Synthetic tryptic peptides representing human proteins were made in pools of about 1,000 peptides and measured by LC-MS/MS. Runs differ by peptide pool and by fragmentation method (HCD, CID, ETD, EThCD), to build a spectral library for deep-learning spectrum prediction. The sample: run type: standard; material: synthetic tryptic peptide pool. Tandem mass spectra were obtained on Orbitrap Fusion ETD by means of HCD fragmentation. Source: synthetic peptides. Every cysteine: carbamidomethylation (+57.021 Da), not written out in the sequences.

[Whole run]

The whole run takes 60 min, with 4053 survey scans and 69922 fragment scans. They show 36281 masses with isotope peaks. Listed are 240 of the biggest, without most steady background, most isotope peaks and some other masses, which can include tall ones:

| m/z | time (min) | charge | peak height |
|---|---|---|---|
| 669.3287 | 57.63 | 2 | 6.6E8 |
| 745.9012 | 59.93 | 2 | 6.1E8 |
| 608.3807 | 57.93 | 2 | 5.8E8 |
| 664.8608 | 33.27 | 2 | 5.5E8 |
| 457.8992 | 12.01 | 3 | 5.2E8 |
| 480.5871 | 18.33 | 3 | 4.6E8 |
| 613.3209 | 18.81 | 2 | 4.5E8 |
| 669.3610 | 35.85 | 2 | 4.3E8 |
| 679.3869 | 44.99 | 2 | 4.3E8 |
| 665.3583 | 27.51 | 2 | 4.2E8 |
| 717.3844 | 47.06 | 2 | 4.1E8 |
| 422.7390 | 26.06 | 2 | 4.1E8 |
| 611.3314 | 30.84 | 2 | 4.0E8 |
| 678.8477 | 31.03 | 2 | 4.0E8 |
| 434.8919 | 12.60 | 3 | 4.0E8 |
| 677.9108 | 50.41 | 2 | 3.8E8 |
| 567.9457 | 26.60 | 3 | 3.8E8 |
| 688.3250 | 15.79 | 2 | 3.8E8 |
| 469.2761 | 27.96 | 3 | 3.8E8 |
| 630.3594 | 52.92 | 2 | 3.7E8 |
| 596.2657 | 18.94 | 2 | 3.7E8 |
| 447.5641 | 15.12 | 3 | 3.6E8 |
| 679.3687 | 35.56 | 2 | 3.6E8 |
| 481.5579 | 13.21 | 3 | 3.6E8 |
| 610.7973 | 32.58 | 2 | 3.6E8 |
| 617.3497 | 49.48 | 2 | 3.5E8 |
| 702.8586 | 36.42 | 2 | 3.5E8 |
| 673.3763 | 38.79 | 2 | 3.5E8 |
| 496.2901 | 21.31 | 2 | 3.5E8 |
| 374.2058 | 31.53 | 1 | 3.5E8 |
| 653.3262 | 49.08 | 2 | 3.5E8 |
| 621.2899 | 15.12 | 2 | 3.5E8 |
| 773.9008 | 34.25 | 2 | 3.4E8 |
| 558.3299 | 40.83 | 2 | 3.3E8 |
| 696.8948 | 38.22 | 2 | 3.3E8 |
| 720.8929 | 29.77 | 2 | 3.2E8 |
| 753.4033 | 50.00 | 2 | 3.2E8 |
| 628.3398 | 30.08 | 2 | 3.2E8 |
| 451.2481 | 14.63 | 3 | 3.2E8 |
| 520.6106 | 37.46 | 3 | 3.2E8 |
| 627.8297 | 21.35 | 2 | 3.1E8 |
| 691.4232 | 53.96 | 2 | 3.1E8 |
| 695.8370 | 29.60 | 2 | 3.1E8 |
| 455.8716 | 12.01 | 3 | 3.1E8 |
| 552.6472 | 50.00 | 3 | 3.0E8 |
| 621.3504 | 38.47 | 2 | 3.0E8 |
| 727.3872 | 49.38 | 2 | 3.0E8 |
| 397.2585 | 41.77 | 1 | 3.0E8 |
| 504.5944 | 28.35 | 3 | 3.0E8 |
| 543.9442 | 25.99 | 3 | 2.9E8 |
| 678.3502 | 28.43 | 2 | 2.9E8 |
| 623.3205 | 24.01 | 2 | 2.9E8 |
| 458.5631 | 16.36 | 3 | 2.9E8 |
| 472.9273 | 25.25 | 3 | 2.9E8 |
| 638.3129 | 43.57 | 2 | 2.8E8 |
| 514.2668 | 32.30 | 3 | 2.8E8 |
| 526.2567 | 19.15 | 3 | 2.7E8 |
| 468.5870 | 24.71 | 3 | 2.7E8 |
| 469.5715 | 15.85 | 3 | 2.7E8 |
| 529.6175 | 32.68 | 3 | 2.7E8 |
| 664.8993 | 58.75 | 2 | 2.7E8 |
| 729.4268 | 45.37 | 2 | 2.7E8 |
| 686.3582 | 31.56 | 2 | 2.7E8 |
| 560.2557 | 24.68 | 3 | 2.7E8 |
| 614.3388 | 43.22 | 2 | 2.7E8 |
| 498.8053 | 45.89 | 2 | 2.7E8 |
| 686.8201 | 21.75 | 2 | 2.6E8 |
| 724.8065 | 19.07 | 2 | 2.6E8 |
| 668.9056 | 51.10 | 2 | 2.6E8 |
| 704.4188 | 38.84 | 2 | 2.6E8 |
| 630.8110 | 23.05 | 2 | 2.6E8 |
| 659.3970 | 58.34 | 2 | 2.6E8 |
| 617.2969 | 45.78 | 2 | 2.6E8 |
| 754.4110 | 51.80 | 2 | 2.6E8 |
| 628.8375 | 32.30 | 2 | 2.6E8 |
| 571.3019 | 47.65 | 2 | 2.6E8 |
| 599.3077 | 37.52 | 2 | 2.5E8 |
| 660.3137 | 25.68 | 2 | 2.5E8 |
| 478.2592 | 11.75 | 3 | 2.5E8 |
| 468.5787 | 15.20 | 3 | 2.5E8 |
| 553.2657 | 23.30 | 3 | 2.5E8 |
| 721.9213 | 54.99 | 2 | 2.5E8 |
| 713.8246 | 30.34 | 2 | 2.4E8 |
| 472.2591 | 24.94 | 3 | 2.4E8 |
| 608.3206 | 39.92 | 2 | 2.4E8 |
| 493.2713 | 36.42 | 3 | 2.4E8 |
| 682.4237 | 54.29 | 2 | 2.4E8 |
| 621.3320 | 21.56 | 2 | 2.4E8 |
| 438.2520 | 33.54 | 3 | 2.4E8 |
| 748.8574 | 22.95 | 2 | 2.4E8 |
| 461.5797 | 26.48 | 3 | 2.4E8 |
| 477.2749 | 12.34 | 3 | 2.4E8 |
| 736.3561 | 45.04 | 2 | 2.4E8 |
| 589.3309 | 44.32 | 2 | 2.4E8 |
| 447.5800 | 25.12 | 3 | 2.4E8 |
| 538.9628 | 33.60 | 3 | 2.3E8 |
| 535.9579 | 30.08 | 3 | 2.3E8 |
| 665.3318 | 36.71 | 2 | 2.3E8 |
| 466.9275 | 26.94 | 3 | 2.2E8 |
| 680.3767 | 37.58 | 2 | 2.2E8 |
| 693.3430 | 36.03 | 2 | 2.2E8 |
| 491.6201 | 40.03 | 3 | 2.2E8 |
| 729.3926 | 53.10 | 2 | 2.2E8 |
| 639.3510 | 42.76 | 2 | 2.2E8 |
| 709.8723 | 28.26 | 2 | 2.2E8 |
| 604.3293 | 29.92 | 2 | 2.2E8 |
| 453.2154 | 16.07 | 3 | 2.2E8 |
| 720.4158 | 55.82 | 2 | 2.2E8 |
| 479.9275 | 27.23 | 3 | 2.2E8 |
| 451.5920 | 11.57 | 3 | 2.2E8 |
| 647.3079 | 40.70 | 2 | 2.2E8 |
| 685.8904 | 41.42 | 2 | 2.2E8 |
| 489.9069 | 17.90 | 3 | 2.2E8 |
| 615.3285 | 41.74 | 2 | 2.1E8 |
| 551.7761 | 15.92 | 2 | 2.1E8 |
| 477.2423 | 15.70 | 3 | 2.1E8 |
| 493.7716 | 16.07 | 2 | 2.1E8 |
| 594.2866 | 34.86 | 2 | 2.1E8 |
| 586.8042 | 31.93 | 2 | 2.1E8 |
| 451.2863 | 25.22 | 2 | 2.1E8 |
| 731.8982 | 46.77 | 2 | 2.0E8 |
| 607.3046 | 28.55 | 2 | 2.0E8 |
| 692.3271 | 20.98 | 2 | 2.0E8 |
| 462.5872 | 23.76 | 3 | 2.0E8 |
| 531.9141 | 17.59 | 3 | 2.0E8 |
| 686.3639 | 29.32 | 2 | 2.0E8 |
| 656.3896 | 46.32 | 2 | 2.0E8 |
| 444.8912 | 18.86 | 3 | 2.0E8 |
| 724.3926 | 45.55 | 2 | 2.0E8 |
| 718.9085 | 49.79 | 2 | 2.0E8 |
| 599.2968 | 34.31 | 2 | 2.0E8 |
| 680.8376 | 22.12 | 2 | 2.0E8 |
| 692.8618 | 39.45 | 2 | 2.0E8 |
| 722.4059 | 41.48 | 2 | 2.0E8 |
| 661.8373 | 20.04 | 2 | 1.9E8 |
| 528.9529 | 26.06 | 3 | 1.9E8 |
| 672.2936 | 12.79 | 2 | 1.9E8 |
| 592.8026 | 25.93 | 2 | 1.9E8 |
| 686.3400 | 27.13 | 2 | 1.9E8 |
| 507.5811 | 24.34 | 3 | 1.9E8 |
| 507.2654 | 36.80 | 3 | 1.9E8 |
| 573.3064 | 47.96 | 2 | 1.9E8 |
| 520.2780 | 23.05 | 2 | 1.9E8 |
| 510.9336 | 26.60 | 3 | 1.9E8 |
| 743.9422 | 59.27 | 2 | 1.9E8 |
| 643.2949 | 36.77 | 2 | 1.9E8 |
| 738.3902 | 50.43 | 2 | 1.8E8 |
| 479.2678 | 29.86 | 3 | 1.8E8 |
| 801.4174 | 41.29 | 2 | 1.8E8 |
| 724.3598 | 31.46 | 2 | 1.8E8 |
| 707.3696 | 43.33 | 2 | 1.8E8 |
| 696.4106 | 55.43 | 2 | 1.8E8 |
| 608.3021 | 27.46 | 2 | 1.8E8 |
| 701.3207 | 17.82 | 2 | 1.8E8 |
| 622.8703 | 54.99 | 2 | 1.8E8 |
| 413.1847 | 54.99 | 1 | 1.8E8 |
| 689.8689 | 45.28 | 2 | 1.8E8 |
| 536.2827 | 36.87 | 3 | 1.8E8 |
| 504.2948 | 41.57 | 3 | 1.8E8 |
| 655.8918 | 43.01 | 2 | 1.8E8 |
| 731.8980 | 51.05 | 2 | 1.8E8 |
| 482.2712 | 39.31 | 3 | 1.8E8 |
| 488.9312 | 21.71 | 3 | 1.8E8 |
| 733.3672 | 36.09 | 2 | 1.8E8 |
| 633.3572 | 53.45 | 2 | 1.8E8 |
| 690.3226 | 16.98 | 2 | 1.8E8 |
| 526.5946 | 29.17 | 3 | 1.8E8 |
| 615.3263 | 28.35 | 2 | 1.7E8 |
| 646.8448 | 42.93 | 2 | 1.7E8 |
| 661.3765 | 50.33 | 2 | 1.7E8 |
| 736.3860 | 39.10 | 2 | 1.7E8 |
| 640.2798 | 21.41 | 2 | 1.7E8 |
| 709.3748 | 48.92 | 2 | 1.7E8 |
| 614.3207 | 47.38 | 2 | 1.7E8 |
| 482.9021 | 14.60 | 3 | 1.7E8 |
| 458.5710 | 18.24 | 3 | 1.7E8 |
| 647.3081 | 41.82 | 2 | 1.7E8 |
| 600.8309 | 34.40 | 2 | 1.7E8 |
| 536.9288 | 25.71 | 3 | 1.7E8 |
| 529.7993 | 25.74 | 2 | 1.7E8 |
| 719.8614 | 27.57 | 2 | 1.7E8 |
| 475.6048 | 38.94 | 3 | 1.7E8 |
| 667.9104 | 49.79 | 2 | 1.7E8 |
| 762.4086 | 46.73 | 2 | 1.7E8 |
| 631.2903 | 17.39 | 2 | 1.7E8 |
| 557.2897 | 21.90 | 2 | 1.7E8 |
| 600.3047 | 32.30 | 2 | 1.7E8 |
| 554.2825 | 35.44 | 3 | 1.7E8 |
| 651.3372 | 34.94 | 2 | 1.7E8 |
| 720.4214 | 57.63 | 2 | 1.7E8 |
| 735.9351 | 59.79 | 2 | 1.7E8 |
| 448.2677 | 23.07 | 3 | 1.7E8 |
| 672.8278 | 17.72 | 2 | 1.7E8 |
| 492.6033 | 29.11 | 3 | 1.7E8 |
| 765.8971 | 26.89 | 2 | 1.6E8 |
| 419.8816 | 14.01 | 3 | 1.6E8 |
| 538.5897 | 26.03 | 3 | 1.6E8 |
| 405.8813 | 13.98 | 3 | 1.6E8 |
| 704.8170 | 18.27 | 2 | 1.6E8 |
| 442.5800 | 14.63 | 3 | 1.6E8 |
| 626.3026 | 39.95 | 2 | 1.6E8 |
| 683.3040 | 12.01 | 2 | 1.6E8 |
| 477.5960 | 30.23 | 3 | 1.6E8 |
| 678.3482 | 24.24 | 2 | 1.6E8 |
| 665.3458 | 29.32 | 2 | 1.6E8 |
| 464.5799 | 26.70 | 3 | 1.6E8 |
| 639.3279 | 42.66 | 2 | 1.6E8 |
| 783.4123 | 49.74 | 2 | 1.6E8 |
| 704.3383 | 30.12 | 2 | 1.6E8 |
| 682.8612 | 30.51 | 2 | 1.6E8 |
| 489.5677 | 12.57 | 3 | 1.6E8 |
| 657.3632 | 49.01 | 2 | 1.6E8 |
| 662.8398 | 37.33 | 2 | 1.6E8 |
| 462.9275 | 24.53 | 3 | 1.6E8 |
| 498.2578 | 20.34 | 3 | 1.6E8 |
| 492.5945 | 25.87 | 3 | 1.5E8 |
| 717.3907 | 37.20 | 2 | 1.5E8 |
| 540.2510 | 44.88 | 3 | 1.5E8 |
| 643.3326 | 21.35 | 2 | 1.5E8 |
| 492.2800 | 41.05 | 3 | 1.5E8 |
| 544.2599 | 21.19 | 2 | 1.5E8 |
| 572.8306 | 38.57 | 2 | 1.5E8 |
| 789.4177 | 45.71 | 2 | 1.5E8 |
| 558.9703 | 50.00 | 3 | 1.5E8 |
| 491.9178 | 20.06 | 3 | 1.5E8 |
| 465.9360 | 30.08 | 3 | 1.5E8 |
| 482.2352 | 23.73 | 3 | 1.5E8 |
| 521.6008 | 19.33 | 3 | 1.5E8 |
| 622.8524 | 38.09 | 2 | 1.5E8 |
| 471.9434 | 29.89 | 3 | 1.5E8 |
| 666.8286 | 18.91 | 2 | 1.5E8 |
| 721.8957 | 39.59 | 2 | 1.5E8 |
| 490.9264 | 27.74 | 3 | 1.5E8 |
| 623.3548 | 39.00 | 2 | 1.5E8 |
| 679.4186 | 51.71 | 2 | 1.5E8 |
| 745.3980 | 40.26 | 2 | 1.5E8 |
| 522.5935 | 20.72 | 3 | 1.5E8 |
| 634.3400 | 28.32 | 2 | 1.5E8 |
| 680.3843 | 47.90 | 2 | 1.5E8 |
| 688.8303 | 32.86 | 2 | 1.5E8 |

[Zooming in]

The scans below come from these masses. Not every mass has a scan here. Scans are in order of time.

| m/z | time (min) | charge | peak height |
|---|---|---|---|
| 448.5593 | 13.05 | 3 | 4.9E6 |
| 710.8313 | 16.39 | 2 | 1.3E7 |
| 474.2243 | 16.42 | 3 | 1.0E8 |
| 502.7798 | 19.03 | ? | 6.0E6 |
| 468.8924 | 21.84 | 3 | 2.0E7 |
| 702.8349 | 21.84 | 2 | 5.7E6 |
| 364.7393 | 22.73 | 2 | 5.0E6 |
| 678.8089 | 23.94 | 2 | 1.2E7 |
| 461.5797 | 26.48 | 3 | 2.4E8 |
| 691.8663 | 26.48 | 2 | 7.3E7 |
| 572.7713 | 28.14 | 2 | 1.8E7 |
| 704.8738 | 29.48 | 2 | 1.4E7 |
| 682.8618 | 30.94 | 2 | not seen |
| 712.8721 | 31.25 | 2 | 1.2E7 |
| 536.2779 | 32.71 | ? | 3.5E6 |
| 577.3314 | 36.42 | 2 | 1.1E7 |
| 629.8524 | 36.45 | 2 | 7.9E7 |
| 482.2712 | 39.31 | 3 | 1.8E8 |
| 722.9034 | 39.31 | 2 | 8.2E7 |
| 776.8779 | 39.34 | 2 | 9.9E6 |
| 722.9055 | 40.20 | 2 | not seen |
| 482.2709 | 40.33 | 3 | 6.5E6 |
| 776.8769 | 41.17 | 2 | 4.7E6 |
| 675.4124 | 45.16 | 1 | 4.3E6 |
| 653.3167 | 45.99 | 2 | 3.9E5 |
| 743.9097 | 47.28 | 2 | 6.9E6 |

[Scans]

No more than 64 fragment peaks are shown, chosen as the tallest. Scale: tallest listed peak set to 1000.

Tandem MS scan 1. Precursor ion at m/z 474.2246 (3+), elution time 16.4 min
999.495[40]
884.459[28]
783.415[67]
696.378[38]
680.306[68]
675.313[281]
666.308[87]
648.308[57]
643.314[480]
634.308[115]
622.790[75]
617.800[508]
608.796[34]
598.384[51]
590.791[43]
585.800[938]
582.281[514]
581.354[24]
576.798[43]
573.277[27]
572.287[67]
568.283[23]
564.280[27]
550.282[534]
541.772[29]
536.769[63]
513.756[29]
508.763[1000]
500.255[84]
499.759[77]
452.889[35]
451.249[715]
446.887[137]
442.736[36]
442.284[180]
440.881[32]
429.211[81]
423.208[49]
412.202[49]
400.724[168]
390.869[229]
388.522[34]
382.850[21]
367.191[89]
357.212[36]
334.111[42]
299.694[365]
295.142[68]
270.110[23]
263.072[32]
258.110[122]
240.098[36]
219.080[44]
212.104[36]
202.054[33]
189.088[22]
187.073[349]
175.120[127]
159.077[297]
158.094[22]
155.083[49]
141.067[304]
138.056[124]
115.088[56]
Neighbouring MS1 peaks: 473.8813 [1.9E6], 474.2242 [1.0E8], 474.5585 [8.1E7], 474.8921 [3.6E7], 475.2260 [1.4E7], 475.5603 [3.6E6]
Sequence: ADAM[Oxidation]DTSDRPGLR
Posterior probability: 0.99
Matched peaks:
155.08	internal PG
158.09	y1-NH3
159.08	a2
175.12	y1
187.07	b2
189.09	internal TS
219.08	internal AM[Oxidation]
240.10	b3-H2O
258.11	b3
263.07	internal M[Oxidation]D
299.69	y5²⁺
334.11	internal DAM[Oxidation]
357.21	y6²⁺
388.52	y10³⁺
400.72	y7²⁺
412.20	y11³⁺
442.28	y4
442.74	y8-NH3²⁺
451.25	y8²⁺
452.89	prec-CH4SO³⁺
499.76	y9-H2O²⁺
500.26	y9-H2O²⁺+i
508.76	y9²⁺
550.28	y10-CH4SO²⁺
573.28	y10-H2O²⁺
581.35	y5-NH3
582.28	y10²⁺
585.80	y11-CH4SO²⁺
598.38	y5
608.80	y11-H2O²⁺
617.80	y11²⁺
643.31	y12-CH4SO²⁺
666.31	y12-H2O²⁺
675.31	y12²⁺
696.38	y6-NH3
783.42	y7-NH3
884.46	y8-NH3
999.50	y9-NH3

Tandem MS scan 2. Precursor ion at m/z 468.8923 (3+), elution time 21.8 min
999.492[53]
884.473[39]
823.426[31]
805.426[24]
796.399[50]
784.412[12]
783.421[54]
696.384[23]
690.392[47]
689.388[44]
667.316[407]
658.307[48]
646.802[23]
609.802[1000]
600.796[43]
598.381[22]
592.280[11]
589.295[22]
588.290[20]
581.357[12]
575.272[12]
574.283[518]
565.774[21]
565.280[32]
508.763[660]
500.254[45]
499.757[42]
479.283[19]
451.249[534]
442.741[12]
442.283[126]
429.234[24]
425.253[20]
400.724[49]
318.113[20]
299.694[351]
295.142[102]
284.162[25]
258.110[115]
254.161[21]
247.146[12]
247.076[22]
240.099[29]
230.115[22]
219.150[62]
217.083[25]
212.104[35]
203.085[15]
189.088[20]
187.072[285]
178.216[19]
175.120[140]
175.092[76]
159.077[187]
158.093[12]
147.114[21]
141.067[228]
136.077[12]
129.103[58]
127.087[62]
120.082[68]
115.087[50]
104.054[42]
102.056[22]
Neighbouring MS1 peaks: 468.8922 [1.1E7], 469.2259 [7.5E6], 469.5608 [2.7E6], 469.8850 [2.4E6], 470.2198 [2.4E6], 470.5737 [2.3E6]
Relative to scan 1, this peptide measures about 16.00 Da lighter. The peaks in common include scan 1's b3, y1, y4, y5, y5²⁺, y7²⁺, y8²⁺ and y9²⁺. Moved by the same mass, divided by the ion's charge: that scan's y10²⁺ to 574.28, y11²⁺ to 609.80, y12²⁺ to 667.32.
Sequence: ADAMDTSDRPGLR
Posterior probability: 0.99
Matched peaks:
104.05	M immonium
158.09	y1-NH3
159.08	a2
175.09	internal AM-CO
175.12	y1
187.07	b2
189.09	internal TS
203.09	internal AM
217.08	internal DT
230.12	a3
240.10	b3-H2O
247.08	internal MD
254.16	internal RP
258.11	b3
299.69	y5²⁺
318.11	internal DAM
400.72	y7²⁺
425.25	y4-NH3
442.28	y4
451.25	y8²⁺
499.76	y9-H2O²⁺
500.25	y9-NH3²⁺
508.76	y9²⁺
565.28	y10-H2O²⁺
565.77	y10-NH3²⁺
574.28	y10²⁺
581.36	y5-NH3
598.38	y5
600.80	y11-H2O²⁺
609.80	y11²⁺
658.31	y12-H2O²⁺
667.32	y12²⁺
696.38	y6-NH3
783.42	y7-NH3
784.41	y7-NH3+i
999.49	y9-NH3

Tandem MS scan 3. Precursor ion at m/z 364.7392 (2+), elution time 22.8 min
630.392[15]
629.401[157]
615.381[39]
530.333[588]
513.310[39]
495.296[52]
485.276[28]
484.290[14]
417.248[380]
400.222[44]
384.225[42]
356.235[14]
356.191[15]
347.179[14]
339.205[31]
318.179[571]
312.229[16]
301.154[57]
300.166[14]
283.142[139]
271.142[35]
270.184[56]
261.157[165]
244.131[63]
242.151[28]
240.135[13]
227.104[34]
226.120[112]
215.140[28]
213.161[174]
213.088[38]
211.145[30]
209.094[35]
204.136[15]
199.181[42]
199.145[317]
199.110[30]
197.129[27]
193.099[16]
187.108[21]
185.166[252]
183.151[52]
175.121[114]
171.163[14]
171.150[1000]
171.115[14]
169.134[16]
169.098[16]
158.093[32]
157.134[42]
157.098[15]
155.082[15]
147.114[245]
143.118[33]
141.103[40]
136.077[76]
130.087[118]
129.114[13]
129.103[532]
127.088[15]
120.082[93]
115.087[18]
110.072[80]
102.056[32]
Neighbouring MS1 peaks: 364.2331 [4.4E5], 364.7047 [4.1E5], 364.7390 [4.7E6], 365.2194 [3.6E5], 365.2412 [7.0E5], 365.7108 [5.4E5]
Sequence: VVLVGNK
Posterior probability: 0.99
Matched peaks:
129.10	y1-H2O
130.09	y1-NH3
147.11	y1
157.10	internal VG
171.15	a2
185.17	internal VL-CO
199.15	b2
213.16	internal VL
244.13	y2-NH3
261.16	y2
270.18	internal LVG
271.14	internal VGN
300.17	y3-H2O
301.15	y3-NH3
312.23	b3
318.18	y3
384.23	internal LVGN
400.22	y4-NH3
417.25	y4
513.31	y5-NH3
530.33	y5
629.40	y6

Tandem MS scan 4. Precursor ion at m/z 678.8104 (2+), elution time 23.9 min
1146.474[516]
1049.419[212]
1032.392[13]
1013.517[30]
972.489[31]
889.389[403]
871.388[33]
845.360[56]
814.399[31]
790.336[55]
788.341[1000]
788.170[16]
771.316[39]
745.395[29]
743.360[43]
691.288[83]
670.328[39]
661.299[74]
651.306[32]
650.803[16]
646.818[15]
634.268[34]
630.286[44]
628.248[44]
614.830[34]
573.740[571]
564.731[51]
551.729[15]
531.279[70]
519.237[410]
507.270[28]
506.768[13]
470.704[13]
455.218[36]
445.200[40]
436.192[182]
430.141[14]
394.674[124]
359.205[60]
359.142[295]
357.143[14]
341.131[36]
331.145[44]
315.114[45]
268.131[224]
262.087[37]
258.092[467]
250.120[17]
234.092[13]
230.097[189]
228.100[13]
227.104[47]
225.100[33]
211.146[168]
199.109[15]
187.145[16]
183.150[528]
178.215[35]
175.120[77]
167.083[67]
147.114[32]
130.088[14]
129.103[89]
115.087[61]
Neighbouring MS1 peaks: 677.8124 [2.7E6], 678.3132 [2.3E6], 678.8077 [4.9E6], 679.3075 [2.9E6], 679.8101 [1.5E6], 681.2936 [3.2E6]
Sequence: PLPCTPGDCPSR
Posterior probability: 0.99
Matched peaks:
175.12	y1
183.15	a2
199.11	internal TP
211.15	b2
230.10	internal PC-CO
234.09	internal CT-CO
258.09	internal PC
262.09	internal CT
341.13	internal PCT-H2O
359.14	internal PCT
359.21	y3
394.67	y7²⁺
430.14	internal PGDC
436.19	y8-H2O²⁺
445.20	y8²⁺
519.24	y4
564.73	y10-H2O²⁺
573.74	y10²⁺
628.25	internal PCTPGD
630.29	y11²⁺
634.27	y5
691.29	y6
771.32	y7-NH3
788.34	y7
889.39	y8
1032.39	y9-NH3
1049.42	y9
1146.47	y10

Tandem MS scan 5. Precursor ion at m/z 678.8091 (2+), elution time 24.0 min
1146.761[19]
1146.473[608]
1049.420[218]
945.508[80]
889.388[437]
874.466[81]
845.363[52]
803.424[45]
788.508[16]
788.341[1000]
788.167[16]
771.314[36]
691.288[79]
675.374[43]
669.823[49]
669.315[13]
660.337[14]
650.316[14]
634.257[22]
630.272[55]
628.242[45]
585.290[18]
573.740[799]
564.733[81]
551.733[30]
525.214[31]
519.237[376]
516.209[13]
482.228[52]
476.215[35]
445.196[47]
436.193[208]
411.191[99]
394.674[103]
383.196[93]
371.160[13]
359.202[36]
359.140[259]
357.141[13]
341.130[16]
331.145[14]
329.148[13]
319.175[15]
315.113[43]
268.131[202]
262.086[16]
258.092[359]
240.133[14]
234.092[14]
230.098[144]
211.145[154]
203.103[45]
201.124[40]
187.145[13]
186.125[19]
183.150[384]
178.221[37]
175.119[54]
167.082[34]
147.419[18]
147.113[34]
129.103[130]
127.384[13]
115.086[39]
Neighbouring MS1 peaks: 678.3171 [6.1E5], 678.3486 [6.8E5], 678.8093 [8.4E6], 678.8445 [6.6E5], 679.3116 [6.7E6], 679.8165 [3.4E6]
The same precursor as scan 4 and at about the same time. Shared peaks include that scan's y6, y7, y7²⁺, y8, y8²⁺, y9, y10 and y10²⁺.
Sequence: PLPCTPGDCPSR
Posterior probability: 0.99
Matched peaks:
175.12	y1
183.15	a2
211.15	b2
230.10	internal PC-CO
234.09	internal CT-CO
258.09	internal PC
262.09	internal CT
341.13	internal PCT-H2O
359.14	internal PCT
359.20	y3
371.16	internal TPGD
394.67	y7²⁺
436.19	y8-H2O²⁺
445.20	y8²⁺
516.21	y9-H2O²⁺
519.24	y4
525.21	y9²⁺
564.73	y10-H2O²⁺
573.74	y10²⁺
628.24	internal PCTPGD
634.26	y5
691.29	y6
771.31	y7-NH3
788.34	y7
889.39	y8
1049.42	y9
1146.47	y10

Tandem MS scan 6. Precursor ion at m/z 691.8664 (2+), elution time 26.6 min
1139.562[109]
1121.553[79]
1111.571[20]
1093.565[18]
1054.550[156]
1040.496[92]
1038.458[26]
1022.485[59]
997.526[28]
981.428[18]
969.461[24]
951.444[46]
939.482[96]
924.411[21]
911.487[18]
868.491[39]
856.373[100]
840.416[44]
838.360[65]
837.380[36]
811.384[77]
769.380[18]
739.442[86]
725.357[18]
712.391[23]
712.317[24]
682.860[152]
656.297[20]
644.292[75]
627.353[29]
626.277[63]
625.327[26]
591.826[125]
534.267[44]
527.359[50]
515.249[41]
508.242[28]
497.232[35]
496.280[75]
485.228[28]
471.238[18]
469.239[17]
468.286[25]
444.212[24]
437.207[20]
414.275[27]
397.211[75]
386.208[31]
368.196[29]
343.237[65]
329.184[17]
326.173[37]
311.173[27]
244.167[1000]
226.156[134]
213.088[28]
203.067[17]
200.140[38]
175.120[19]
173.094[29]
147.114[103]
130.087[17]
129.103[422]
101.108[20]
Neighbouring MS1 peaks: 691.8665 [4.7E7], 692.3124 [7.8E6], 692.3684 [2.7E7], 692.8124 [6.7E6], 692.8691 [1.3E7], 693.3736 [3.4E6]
Sequence: EAKGEEPDIAVPK
Posterior probability: 0.99
Matched peaks:
101.11	K immonium
129.10	y1-H2O
130.09	y1-NH3
147.11	y1
173.09	a2
200.14	internal AK
213.09	internal PD
226.16	y2-H2O
244.17	y2
311.17	b3-H2O
326.17	internal PDI
329.18	b3
343.24	y3
368.20	b4-H2O
386.21	b4
397.21	internal PDIA
414.28	y4
444.21	internal KGEE
485.23	b9²⁺
496.28	internal PDIAV
515.25	b5
527.36	y5
591.83	y11²⁺
626.28	b6-H2O
644.29	b6
682.86	prec-H2O²⁺
739.44	y7
838.36	b8-H2O
856.37	b8
868.49	y8
951.44	b9-H2O
969.46	b9
997.53	y9
1022.49	b10-H2O
1040.50	b10
1054.55	y10
1111.57	a11
1121.55	b11-H2O
1139.56	b11

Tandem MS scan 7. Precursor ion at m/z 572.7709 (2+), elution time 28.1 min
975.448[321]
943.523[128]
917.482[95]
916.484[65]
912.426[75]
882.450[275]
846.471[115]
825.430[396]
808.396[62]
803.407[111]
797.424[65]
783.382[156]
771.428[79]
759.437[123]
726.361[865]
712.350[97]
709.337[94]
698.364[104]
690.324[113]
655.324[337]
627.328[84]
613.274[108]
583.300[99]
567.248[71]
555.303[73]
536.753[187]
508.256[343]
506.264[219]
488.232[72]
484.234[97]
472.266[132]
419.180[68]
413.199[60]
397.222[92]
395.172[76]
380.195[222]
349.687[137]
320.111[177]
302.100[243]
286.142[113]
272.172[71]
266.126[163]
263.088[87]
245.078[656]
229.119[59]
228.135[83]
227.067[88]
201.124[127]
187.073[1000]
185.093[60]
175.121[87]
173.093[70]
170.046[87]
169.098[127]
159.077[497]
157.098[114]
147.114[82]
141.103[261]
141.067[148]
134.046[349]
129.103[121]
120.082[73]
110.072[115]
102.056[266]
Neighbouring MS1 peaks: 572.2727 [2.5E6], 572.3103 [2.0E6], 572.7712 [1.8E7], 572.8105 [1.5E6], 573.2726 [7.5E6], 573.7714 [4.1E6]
Sequence: LEHQFAVGED
Posterior probability: 0.99
Matched peaks:
102.06	E immonium
110.07	H immonium
120.08	F immonium
129.10	internal VG-CO
134.05	y1
157.10	internal VG
159.08	internal GE-CO
187.07	internal GE
228.14	internal AVG
245.08	y2-H2O
263.09	y2
266.13	internal HQ
286.14	internal VGE
302.10	y3-H2O
320.11	y3
380.20	b3
395.17	internal EHQ
413.20	internal HQF
419.18	y4
484.23	internal HQFA
508.26	b4
627.33	a5
655.32	b5
698.36	a6
709.34	b6-NH3
726.36	b6
808.40	b7-NH3
825.43	b7
882.45	b8

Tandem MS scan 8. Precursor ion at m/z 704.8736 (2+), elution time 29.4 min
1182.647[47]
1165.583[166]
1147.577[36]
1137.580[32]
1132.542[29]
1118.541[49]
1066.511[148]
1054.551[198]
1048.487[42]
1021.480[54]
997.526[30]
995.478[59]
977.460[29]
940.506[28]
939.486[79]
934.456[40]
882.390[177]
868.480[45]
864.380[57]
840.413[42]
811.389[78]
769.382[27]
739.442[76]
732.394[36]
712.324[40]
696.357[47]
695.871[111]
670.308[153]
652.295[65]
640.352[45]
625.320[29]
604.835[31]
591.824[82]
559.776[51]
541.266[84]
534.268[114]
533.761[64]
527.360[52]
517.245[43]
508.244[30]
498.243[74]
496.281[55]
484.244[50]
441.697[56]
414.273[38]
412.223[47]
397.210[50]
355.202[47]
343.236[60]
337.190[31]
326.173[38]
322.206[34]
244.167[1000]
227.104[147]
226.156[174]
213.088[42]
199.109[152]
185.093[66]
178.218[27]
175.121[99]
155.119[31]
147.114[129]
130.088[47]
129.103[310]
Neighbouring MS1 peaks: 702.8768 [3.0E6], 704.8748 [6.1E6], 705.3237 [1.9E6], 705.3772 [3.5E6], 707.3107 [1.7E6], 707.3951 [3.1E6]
Sequence: [Delta:H(2)C(2)]-EAKGEEPDIAVPK
Posterior probability: 0.45
Other contenders: other (0.55)
Matched peaks:
129.10	y1-H2O
130.09	y1-NH3
147.11	y1
185.09	internal PD-CO
199.11	a2
213.09	internal PD
226.16	y2-H2O
227.10	b2
244.17	y2
326.17	internal PDI
337.19	b3-H2O
343.24	y3
355.20	b3
397.21	internal PDIA
412.22	b4
414.27	y4
441.70	b8²⁺
496.28	internal PDIAV
498.24	b9²⁺
527.36	y5
533.76	b10²⁺
541.27	b5
591.82	y11²⁺
652.30	b6-H2O
670.31	b6
695.87	prec-H2O²⁺
696.36	prec-NH3²⁺
739.44	y7
864.38	b8-H2O
868.48	y8
882.39	b8
977.46	b9-H2O
995.48	b9
997.53	y9
1054.55	y10
1066.51	b10
1137.58	a11
1147.58	b11-H2O
1165.58	b11
1182.65	y11

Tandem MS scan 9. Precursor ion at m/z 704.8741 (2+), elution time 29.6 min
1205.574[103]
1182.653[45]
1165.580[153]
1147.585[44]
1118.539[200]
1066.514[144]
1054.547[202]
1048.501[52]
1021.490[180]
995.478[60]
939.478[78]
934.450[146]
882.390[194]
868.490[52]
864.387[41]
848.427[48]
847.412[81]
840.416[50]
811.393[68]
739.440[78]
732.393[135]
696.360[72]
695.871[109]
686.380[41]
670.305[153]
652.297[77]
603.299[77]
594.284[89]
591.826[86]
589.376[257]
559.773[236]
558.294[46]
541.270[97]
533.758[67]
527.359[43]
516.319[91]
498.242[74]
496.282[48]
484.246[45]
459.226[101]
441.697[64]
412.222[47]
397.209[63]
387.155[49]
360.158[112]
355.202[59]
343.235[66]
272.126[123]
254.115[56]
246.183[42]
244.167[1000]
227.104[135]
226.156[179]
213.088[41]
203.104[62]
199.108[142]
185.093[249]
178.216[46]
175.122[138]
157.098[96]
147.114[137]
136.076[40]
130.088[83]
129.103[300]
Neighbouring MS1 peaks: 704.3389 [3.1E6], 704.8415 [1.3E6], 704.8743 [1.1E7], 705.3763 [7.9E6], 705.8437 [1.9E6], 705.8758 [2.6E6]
Compared with scan 6, the neutral mass is about 26.02 Da heavier. Recurring here: scan 6's y1, y2, y3, y5, y7, y8, y10 and y11²⁺. Shifted by that mass: scan 6's b3 to 355.20, b4 to 412.22, b5 to 541.27, b6 to 670.31, b8 to 882.39.
Sequence: [Delta:H(2)C(2)]-EAKGEEPDIAVPK
Posterior probability: 0.65
Other contenders: other (0.35)
Matched peaks:
129.10	y1-H2O
130.09	y1-NH3
147.11	y1
185.09	internal PD-CO
199.11	a2
213.09	internal PD
226.16	y2-H2O
227.10	b2
244.17	y2
343.24	y3
355.20	b3
397.21	internal PDIA
412.22	b4
441.70	b8²⁺
496.28	internal PDIAV
498.24	b9²⁺
527.36	y5
533.76	b10²⁺
541.27	b5
591.83	y11²⁺
652.30	b6-H2O
670.31	b6
695.87	prec-H2O²⁺
696.36	prec-NH3²⁺
739.44	y7
864.39	b8-H2O
868.49	y8
882.39	b8
995.48	b9
1048.50	b10-H2O
1054.55	y10
1066.51	b10
1165.58	b11
1182.65	y11

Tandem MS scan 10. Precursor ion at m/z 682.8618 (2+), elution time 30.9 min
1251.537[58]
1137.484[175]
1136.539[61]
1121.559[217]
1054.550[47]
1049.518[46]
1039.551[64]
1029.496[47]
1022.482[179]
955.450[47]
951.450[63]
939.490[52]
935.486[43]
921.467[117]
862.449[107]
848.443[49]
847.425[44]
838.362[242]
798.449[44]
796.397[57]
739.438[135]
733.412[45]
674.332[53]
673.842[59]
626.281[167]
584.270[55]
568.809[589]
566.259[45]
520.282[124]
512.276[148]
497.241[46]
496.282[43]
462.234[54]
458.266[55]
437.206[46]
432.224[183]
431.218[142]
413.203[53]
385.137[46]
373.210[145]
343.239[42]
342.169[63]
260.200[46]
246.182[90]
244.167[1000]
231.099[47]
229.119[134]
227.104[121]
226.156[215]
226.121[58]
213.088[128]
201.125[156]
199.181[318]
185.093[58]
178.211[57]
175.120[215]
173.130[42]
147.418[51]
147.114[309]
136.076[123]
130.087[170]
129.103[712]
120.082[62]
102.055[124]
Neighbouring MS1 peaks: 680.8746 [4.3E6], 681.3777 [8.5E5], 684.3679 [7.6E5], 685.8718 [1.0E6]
Compared with scan 6, this peptide measures about 18.01 Da lighter. The peaks in common include that scan's y1, y2, y3, y7 and y10. Shifted by that mass: scan 6's b5 to 497.24, b6 to 626.28, b8 to 838.36, b9 to 951.45, b10 to 1022.48.
Sequence: E[Dehydrated]AKGEEPDIAVPK
Posterior probability: 0.80
Other contenders: other (0.20)
Matched peaks:
102.06	E immonium
129.10	y1-H2O
130.09	y1-NH3
147.11	y1
226.16	y2-H2O
244.17	y2
343.24	y3
496.28	internal PDIAV
497.24	b5
626.28	b6
739.44	y7
838.36	b8
951.45	b9
1022.48	b10
1054.55	y10
1121.56	b11

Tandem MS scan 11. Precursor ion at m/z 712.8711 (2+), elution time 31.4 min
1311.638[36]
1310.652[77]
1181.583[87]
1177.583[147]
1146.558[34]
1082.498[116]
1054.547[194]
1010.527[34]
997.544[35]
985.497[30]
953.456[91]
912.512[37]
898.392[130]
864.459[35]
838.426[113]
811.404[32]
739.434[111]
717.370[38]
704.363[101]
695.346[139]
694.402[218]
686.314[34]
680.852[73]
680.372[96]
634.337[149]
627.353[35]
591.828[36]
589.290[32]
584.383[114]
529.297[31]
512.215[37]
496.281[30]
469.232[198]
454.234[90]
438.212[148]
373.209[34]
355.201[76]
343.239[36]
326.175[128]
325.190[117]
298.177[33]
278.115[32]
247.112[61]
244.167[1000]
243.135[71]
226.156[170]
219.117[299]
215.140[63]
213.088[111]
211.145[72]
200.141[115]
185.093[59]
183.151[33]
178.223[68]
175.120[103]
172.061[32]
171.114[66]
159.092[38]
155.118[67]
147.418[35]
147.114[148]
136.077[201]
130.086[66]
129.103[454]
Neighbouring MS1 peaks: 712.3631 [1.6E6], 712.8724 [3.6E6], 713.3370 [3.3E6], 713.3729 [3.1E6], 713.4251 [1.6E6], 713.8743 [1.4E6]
Against scan 6, the neutral mass is about 42.01 Da heavier. The peaks in common include scan 6's y1, y2, y3, y7, y9, y10 and y11²⁺. Shifted by that mass: that scan's b6 to 686.31, b8 to 898.39, b10 to 1082.50, b11 to 1181.58.
Sequence: [Acetyl]-EAKGEEPDIAVPK
Posterior probability: 0.90
Matched peaks:
129.10	y1-H2O
130.09	y1-NH3
147.11	y1
172.06	b1
226.16	y2-H2O
244.17	y2
326.18	internal PDI
343.24	y3
496.28	internal PDIAV
591.83	y11²⁺
627.35	y12²⁺
686.31	b6
704.36	prec-NH3²⁺
739.43	y7
898.39	b8
997.54	y9
1054.55	y10
1082.50	b10
1181.58	b11

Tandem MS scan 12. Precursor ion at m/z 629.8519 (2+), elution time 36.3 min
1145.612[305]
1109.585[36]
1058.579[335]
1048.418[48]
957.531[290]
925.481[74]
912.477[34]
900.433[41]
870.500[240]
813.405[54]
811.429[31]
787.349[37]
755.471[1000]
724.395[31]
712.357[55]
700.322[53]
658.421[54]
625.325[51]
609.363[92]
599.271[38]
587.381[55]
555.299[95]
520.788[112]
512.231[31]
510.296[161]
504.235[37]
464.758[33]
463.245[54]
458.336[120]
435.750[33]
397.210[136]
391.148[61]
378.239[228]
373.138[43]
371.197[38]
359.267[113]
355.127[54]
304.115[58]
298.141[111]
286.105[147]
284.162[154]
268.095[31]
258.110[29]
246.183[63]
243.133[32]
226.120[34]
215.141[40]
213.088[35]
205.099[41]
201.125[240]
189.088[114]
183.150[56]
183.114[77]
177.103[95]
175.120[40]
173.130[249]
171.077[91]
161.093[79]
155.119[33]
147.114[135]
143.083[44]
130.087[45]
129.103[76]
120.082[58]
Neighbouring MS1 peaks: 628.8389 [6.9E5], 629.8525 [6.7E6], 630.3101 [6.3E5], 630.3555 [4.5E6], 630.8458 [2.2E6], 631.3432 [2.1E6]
Sequence: ISTSDPAEVLVK
Posterior probability: 0.99
Matched peaks:
129.10	y1-H2O
130.09	y1-NH3
147.11	y1
161.09	internal ST-CO
171.08	internal ST-H2O
173.13	a2
183.11	b2-H2O
189.09	internal ST
201.13	b2
213.09	internal DP
246.18	y2
284.16	b3-H2O
286.11	internal TSD-H2O
298.14	internal PAE
304.12	internal TSD
359.27	y3
371.20	b4-H2O
378.24	y7²⁺
391.15	internal STSD
397.21	internal PAEV
435.75	y8²⁺
458.34	y4
504.24	b5
510.30	internal PAEVL
520.79	y10-H2O²⁺
587.38	y5
609.36	internal PAEVLV
658.42	y6
755.47	y7
870.50	y8
900.43	b9
957.53	y9
1058.58	y10
1145.61	y11

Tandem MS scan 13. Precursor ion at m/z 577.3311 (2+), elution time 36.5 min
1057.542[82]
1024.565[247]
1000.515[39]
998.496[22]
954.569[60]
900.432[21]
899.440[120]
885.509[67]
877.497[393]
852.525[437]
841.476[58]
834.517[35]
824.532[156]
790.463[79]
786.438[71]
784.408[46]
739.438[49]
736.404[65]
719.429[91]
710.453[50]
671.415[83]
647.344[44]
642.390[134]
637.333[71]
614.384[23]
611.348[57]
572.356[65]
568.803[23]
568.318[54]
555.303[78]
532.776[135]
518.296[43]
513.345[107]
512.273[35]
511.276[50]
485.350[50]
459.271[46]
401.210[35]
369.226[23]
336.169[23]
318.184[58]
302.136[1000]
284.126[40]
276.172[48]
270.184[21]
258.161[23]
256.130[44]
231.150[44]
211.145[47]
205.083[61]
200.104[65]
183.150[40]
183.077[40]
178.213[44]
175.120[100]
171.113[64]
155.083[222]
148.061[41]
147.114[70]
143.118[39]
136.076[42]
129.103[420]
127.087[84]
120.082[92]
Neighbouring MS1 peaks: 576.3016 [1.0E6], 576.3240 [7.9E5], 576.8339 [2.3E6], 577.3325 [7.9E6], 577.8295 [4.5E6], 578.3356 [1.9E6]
Sequence: KITGIEPLPGE
Posterior probability: 0.99
Matched peaks:
148.06	y1
205.08	y2
284.13	y3-H2O
302.14	y3
401.21	internal TGIE
485.35	a5
512.27	y5
513.35	b5
568.32	prec-H2O²⁺
614.38	a6
642.39	b6
739.44	b7
824.53	a8
834.52	b8-H2O
852.53	b8

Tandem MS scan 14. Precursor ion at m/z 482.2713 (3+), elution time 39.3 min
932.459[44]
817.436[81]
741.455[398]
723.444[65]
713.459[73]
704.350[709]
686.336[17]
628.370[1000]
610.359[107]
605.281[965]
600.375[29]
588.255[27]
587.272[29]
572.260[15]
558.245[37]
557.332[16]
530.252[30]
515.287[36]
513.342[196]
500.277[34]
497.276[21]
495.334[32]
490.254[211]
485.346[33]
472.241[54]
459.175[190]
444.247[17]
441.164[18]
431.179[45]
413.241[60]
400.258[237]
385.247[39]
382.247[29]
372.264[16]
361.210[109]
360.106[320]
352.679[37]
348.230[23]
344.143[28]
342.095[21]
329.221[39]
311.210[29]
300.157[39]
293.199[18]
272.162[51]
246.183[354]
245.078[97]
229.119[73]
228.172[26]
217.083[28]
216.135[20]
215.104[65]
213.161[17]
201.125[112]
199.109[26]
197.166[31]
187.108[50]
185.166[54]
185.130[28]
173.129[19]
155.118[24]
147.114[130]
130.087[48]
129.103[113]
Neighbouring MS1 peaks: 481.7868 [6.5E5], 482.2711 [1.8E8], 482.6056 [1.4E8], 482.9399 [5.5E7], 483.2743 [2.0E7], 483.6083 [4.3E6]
Sequence: KSLALDIVDEDVK
Posterior probability: 0.99
Matched peaks:
129.10	y1-H2O
130.09	y1-NH3
147.11	y1
173.13	internal SL-CO
185.13	internal LA
185.17	internal IV-CO
187.11	internal VD-CO
199.11	b2-NH3
201.13	internal SL
213.16	internal IV
215.10	internal VD
216.14	b2
217.08	internal DE-CO
228.17	y2-H2O
229.12	internal LD
245.08	internal DE
246.18	y2
272.16	internal SLA
300.16	internal ALD
311.21	b3-H2O
329.22	b3
342.10	internal DED-H2O
344.14	internal VDE
352.68	y6²⁺
360.11	internal DED
361.21	y3
372.26	a4
382.25	b4-H2O
385.25	internal SLAL
400.26	b4
413.24	internal LALD
459.18	internal VDED
472.24	y4-H2O
485.35	a5
490.25	y4
495.33	b5-H2O
513.34	b5
587.27	y5-H2O
588.26	y5-NH3
600.38	a6
605.28	y5
610.36	b6-H2O
628.37	b6
686.34	y6-H2O
704.35	y6
713.46	a7
723.44	b7-H2O
741.46	b7
817.44	y7
932.46	y8

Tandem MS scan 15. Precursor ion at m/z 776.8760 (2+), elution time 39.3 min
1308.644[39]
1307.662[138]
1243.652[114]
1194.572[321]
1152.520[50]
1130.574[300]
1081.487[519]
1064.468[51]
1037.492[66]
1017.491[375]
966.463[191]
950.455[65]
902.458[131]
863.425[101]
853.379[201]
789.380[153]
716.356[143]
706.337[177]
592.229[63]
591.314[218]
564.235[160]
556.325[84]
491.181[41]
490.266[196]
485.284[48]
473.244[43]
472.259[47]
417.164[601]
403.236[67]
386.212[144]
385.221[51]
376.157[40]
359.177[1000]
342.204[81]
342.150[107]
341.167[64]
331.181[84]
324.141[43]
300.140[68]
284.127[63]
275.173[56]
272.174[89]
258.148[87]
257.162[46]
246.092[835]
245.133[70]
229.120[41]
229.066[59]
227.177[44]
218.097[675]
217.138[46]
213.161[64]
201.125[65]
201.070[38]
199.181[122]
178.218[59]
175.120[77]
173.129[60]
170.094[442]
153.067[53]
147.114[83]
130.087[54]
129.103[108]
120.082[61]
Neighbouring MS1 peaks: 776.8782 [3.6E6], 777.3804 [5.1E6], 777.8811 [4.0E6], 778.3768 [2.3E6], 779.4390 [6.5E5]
Sequence: NMLIDIM[Oxidation]DTSQQK
Posterior probability: 0.99
Matched peaks:
129.10	y1-H2O
130.09	y1-NH3
147.11	y1
199.18	internal LI-CO
201.13	internal ID-CO
217.14	internal ML-CO
218.10	a2
227.18	internal LI
229.07	b2-NH3
229.12	internal ID
245.13	internal ML
246.09	b2
257.16	y2-H2O
258.15	y2-NH3
275.17	y2
331.18	a3
341.17	b3-H2O
342.15	b3-NH3
342.20	internal LID
359.18	b3
376.16	internal DIM[Oxidation]
385.22	y3-H2O
403.24	y3
472.26	b4
473.24	y4-NH3
490.27	y4
491.18	internal DIM[Oxidation]D
591.31	y5
706.34	y6
789.38	y7-CH4SO
853.38	y7
902.46	y8-CH4SO
966.46	y8
1017.49	y9-CH4SO
1064.47	y9-NH3
1081.49	y9
1130.57	y10-CH4SO
1194.57	y10
1243.65	y11-CH4SO
1307.66	y11
1308.64	y11+i

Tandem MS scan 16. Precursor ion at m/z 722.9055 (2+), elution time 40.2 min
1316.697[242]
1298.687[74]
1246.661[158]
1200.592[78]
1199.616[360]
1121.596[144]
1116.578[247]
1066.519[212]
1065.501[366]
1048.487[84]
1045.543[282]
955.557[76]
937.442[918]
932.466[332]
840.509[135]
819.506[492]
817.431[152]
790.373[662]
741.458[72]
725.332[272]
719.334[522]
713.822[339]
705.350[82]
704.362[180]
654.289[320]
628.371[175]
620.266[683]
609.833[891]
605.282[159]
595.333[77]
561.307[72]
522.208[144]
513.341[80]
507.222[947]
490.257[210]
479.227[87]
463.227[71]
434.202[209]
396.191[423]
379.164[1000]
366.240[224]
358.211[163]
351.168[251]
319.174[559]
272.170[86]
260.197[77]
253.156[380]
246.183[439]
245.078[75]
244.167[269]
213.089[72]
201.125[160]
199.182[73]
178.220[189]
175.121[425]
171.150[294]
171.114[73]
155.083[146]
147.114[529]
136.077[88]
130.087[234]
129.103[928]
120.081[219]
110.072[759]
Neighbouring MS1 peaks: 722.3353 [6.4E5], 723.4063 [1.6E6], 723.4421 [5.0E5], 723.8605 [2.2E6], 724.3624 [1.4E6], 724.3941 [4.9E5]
Same neutral mass as scan 14, in a different charge state. Shared peaks include that scan's b7, y1, y2, y4, y5, y6, y7 and y8.
Sequence: KSLALDIVDEDVK
Posterior probability: 0.99
Matched peaks:
129.10	y1-H2O
130.09	y1-NH3
147.11	y1
246.18	y2
490.26	y4
513.34	b5
605.28	y5
628.37	b6
704.36	y6
741.46	b7
817.43	y7
840.51	b8
932.47	y8
955.56	b9
1045.54	y9
1116.58	y10
1199.62	b11
1298.69	b12
1316.70	y12

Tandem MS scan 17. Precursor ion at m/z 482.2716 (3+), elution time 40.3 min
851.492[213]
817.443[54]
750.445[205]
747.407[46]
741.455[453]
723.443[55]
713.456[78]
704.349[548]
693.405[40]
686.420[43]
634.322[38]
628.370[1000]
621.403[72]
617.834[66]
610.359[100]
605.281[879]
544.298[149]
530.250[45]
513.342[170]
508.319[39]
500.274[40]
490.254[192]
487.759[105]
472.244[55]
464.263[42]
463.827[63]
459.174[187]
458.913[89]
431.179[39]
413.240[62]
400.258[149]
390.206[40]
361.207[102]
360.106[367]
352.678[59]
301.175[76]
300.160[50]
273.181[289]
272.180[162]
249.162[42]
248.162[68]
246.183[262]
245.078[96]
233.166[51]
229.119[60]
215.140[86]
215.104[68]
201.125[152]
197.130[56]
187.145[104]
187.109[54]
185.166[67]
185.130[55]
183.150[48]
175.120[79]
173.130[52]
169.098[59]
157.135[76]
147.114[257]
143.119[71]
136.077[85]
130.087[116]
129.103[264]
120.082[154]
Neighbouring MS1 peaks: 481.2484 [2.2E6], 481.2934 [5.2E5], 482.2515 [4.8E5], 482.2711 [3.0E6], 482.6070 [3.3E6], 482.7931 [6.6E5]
Same precursor as scan 14. The peaks in common include scan 14's b7, y1, y2, y3, y4, y5, y6 and y6²⁺.
Sequence: KSLALDIVDEDVK
Posterior probability: 0.99
Matched peaks:
129.10	y1-H2O
130.09	y1-NH3
147.11	y1
157.14	internal LA-CO
173.13	internal SL-CO
185.13	internal LA
187.11	internal VD-CO
201.13	internal SL
215.10	internal VD
229.12	internal LD
245.08	internal DE
246.18	y2
300.16	internal ALD
352.68	y6²⁺
360.11	internal DED
361.21	y3
400.26	b4
413.24	internal LALD
459.17	internal VDED
472.24	y4-H2O
490.25	y4
513.34	b5
605.28	y5
610.36	b6-H2O
628.37	b6
704.35	y6
713.46	a7
723.44	b7-H2O
741.46	b7

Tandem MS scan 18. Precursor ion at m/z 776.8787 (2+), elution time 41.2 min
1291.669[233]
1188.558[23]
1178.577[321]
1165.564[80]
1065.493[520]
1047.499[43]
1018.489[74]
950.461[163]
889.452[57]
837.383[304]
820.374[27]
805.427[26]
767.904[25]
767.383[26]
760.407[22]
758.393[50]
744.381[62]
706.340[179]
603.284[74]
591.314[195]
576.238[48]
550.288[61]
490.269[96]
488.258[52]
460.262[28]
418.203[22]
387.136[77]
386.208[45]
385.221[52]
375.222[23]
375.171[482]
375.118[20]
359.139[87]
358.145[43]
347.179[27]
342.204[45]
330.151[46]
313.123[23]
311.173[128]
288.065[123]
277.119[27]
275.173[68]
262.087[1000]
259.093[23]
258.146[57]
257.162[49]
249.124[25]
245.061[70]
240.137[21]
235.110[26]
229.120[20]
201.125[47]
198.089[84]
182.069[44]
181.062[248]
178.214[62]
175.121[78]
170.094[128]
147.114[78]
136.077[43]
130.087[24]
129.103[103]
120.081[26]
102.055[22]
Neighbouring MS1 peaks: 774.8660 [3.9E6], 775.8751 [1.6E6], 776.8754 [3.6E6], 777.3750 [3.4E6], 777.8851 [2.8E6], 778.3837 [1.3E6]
The same precursor as scan 15, but 2 min later. A modification may sit on another residue here, which would move the fragments between the two sites. Recurring here: that scan's y1, y2, y4, y5 and y6.
Sequence: NM[Oxidation]LIDIMDTSQQK
Posterior probability: 0.99
Matched peaks:
129.10	y1-H2O
130.09	y1-NH3
147.11	y1
198.09	b2-CH4SO
201.13	internal ID-CO
229.12	internal ID
245.06	b2-NH3
257.16	y2-H2O
258.15	y2-NH3
262.09	b2
275.17	y2
311.17	b3-CH4SO
342.20	internal LID
347.18	a3
358.15	b3-NH3
375.17	b3
385.22	y3-H2O
386.21	y3-NH3
460.26	a4
488.26	b4
490.27	y4
591.31	y5
603.28	b5
706.34	y6
837.38	y7
950.46	y8
1065.49	y9
1178.58	y10
1291.67	y11

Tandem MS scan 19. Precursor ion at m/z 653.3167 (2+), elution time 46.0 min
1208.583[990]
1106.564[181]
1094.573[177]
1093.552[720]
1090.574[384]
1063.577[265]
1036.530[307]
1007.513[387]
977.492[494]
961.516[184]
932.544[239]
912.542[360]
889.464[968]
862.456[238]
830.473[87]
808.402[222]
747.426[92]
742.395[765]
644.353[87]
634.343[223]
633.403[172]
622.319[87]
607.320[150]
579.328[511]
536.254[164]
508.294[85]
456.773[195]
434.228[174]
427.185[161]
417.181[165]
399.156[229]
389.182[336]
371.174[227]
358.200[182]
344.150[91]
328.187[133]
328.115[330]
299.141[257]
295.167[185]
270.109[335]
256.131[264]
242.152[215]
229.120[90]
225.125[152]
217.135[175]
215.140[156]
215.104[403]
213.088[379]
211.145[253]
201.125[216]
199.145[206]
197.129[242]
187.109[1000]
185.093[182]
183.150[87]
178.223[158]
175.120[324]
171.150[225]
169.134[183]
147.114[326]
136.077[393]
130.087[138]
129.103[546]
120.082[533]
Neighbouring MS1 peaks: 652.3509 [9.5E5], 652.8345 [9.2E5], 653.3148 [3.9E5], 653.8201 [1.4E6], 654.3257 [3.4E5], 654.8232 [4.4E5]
Sequence: PDGFFYAYVAR
Posterior probability: 0.90
Matched peaks:
120.08	F immonium
136.08	Y immonium
175.12	y1
185.09	a2
213.09	b2
270.11	b3
389.18	a4
417.18	b4
508.29	y4
579.33	y5
742.40	y6
889.46	y7
1036.53	y8
1093.55	y9
1094.57	y9+i
1208.58	y10

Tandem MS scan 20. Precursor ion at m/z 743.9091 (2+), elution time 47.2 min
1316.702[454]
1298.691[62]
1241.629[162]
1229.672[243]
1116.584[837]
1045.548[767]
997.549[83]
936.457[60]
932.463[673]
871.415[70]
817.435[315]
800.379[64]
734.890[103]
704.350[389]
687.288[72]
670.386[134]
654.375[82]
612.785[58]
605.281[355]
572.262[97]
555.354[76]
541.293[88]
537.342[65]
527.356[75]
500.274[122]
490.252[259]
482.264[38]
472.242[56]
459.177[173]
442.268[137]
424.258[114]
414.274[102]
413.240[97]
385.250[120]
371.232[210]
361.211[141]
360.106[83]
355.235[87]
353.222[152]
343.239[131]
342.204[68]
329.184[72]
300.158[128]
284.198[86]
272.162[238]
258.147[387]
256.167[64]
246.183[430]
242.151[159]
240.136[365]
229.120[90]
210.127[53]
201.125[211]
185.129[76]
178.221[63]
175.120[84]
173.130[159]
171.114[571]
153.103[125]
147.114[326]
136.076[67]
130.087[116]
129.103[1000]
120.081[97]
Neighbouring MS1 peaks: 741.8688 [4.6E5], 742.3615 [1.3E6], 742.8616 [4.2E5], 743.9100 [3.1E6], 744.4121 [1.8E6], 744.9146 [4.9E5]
Against scan 16, this peptide measures about 42.01 Da heavier. Shared peaks include scan 16's y4, y5, y6, y7, y8, y9, y10 and y12. Shifted by that mass: scan 16's b5 to 555.35, b6 to 670.39, b11 to 1241.63.
Sequence: [Acetyl]-KSLALDIVDEDVK
Posterior probability: 0.90
Matched peaks:
129.10	y1-H2O
130.09	y1-NH3
147.11	y1
171.11	b1
173.13	internal SL-CO
185.13	internal LA
201.13	internal SL
229.12	internal LD
240.14	b2-H2O
246.18	y2
258.15	b2
272.16	internal SLA
300.16	internal ALD
342.20	internal LDI
343.24	a3
353.22	b3-H2O
360.11	internal DED
361.21	y3
371.23	b3
385.25	internal SLAL
413.24	internal LALD
414.27	a4
424.26	b4-H2O
442.27	b4
459.18	internal VDED
472.24	y4-H2O
490.25	y4
527.36	a5
537.34	b5-H2O
555.35	b5
605.28	y5
670.39	b6
704.35	y6
817.44	y7
932.46	y8
1045.55	y9
1116.58	y10
1229.67	y11
1241.63	b11
1298.69	y12-H2O
1316.70	y12

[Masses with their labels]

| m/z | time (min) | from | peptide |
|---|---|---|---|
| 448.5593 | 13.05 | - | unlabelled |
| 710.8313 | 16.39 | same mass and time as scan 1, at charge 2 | ADAM[Oxidation]DTSDRPGLR |
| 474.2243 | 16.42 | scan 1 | ADAM[Oxidation]DTSDRPGLR |
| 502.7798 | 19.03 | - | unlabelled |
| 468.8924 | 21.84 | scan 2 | ADAMDTSDRPGLR |
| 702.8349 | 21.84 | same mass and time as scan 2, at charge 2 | ADAMDTSDRPGLR |
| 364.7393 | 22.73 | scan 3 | VVLVGNK |
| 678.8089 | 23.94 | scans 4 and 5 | PLPCTPGDCPSR |
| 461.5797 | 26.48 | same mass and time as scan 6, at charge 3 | EAKGEEPDIAVPK |
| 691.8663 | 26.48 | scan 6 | EAKGEEPDIAVPK |
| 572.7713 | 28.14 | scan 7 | LEHQFAVGED |
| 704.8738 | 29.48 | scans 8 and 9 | [Delta:H(2)C(2)]-EAKGEEPDIAVPK (uncertain) |
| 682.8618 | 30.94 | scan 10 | E[Dehydrated]AKGEEPDIAVPK (uncertain) |
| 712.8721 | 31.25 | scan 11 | [Acetyl]-EAKGEEPDIAVPK |
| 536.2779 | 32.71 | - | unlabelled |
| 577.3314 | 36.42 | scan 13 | KITGIEPLPGE |
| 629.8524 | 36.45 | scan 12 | ISTSDPAEVLVK |
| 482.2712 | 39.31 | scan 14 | KSLALDIVDEDVK |
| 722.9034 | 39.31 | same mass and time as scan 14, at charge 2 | KSLALDIVDEDVK |
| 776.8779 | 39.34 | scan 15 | NMLIDIM[Oxidation]DTSQQK |
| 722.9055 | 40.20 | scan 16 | KSLALDIVDEDVK |
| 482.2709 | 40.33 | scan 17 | KSLALDIVDEDVK |
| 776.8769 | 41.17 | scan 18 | NM[Oxidation]LIDIMDTSQQK |
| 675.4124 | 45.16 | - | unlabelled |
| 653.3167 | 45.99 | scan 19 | PDGFFYAYVAR |
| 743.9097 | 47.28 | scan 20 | [Acetyl]-KSLALDIVDEDVK |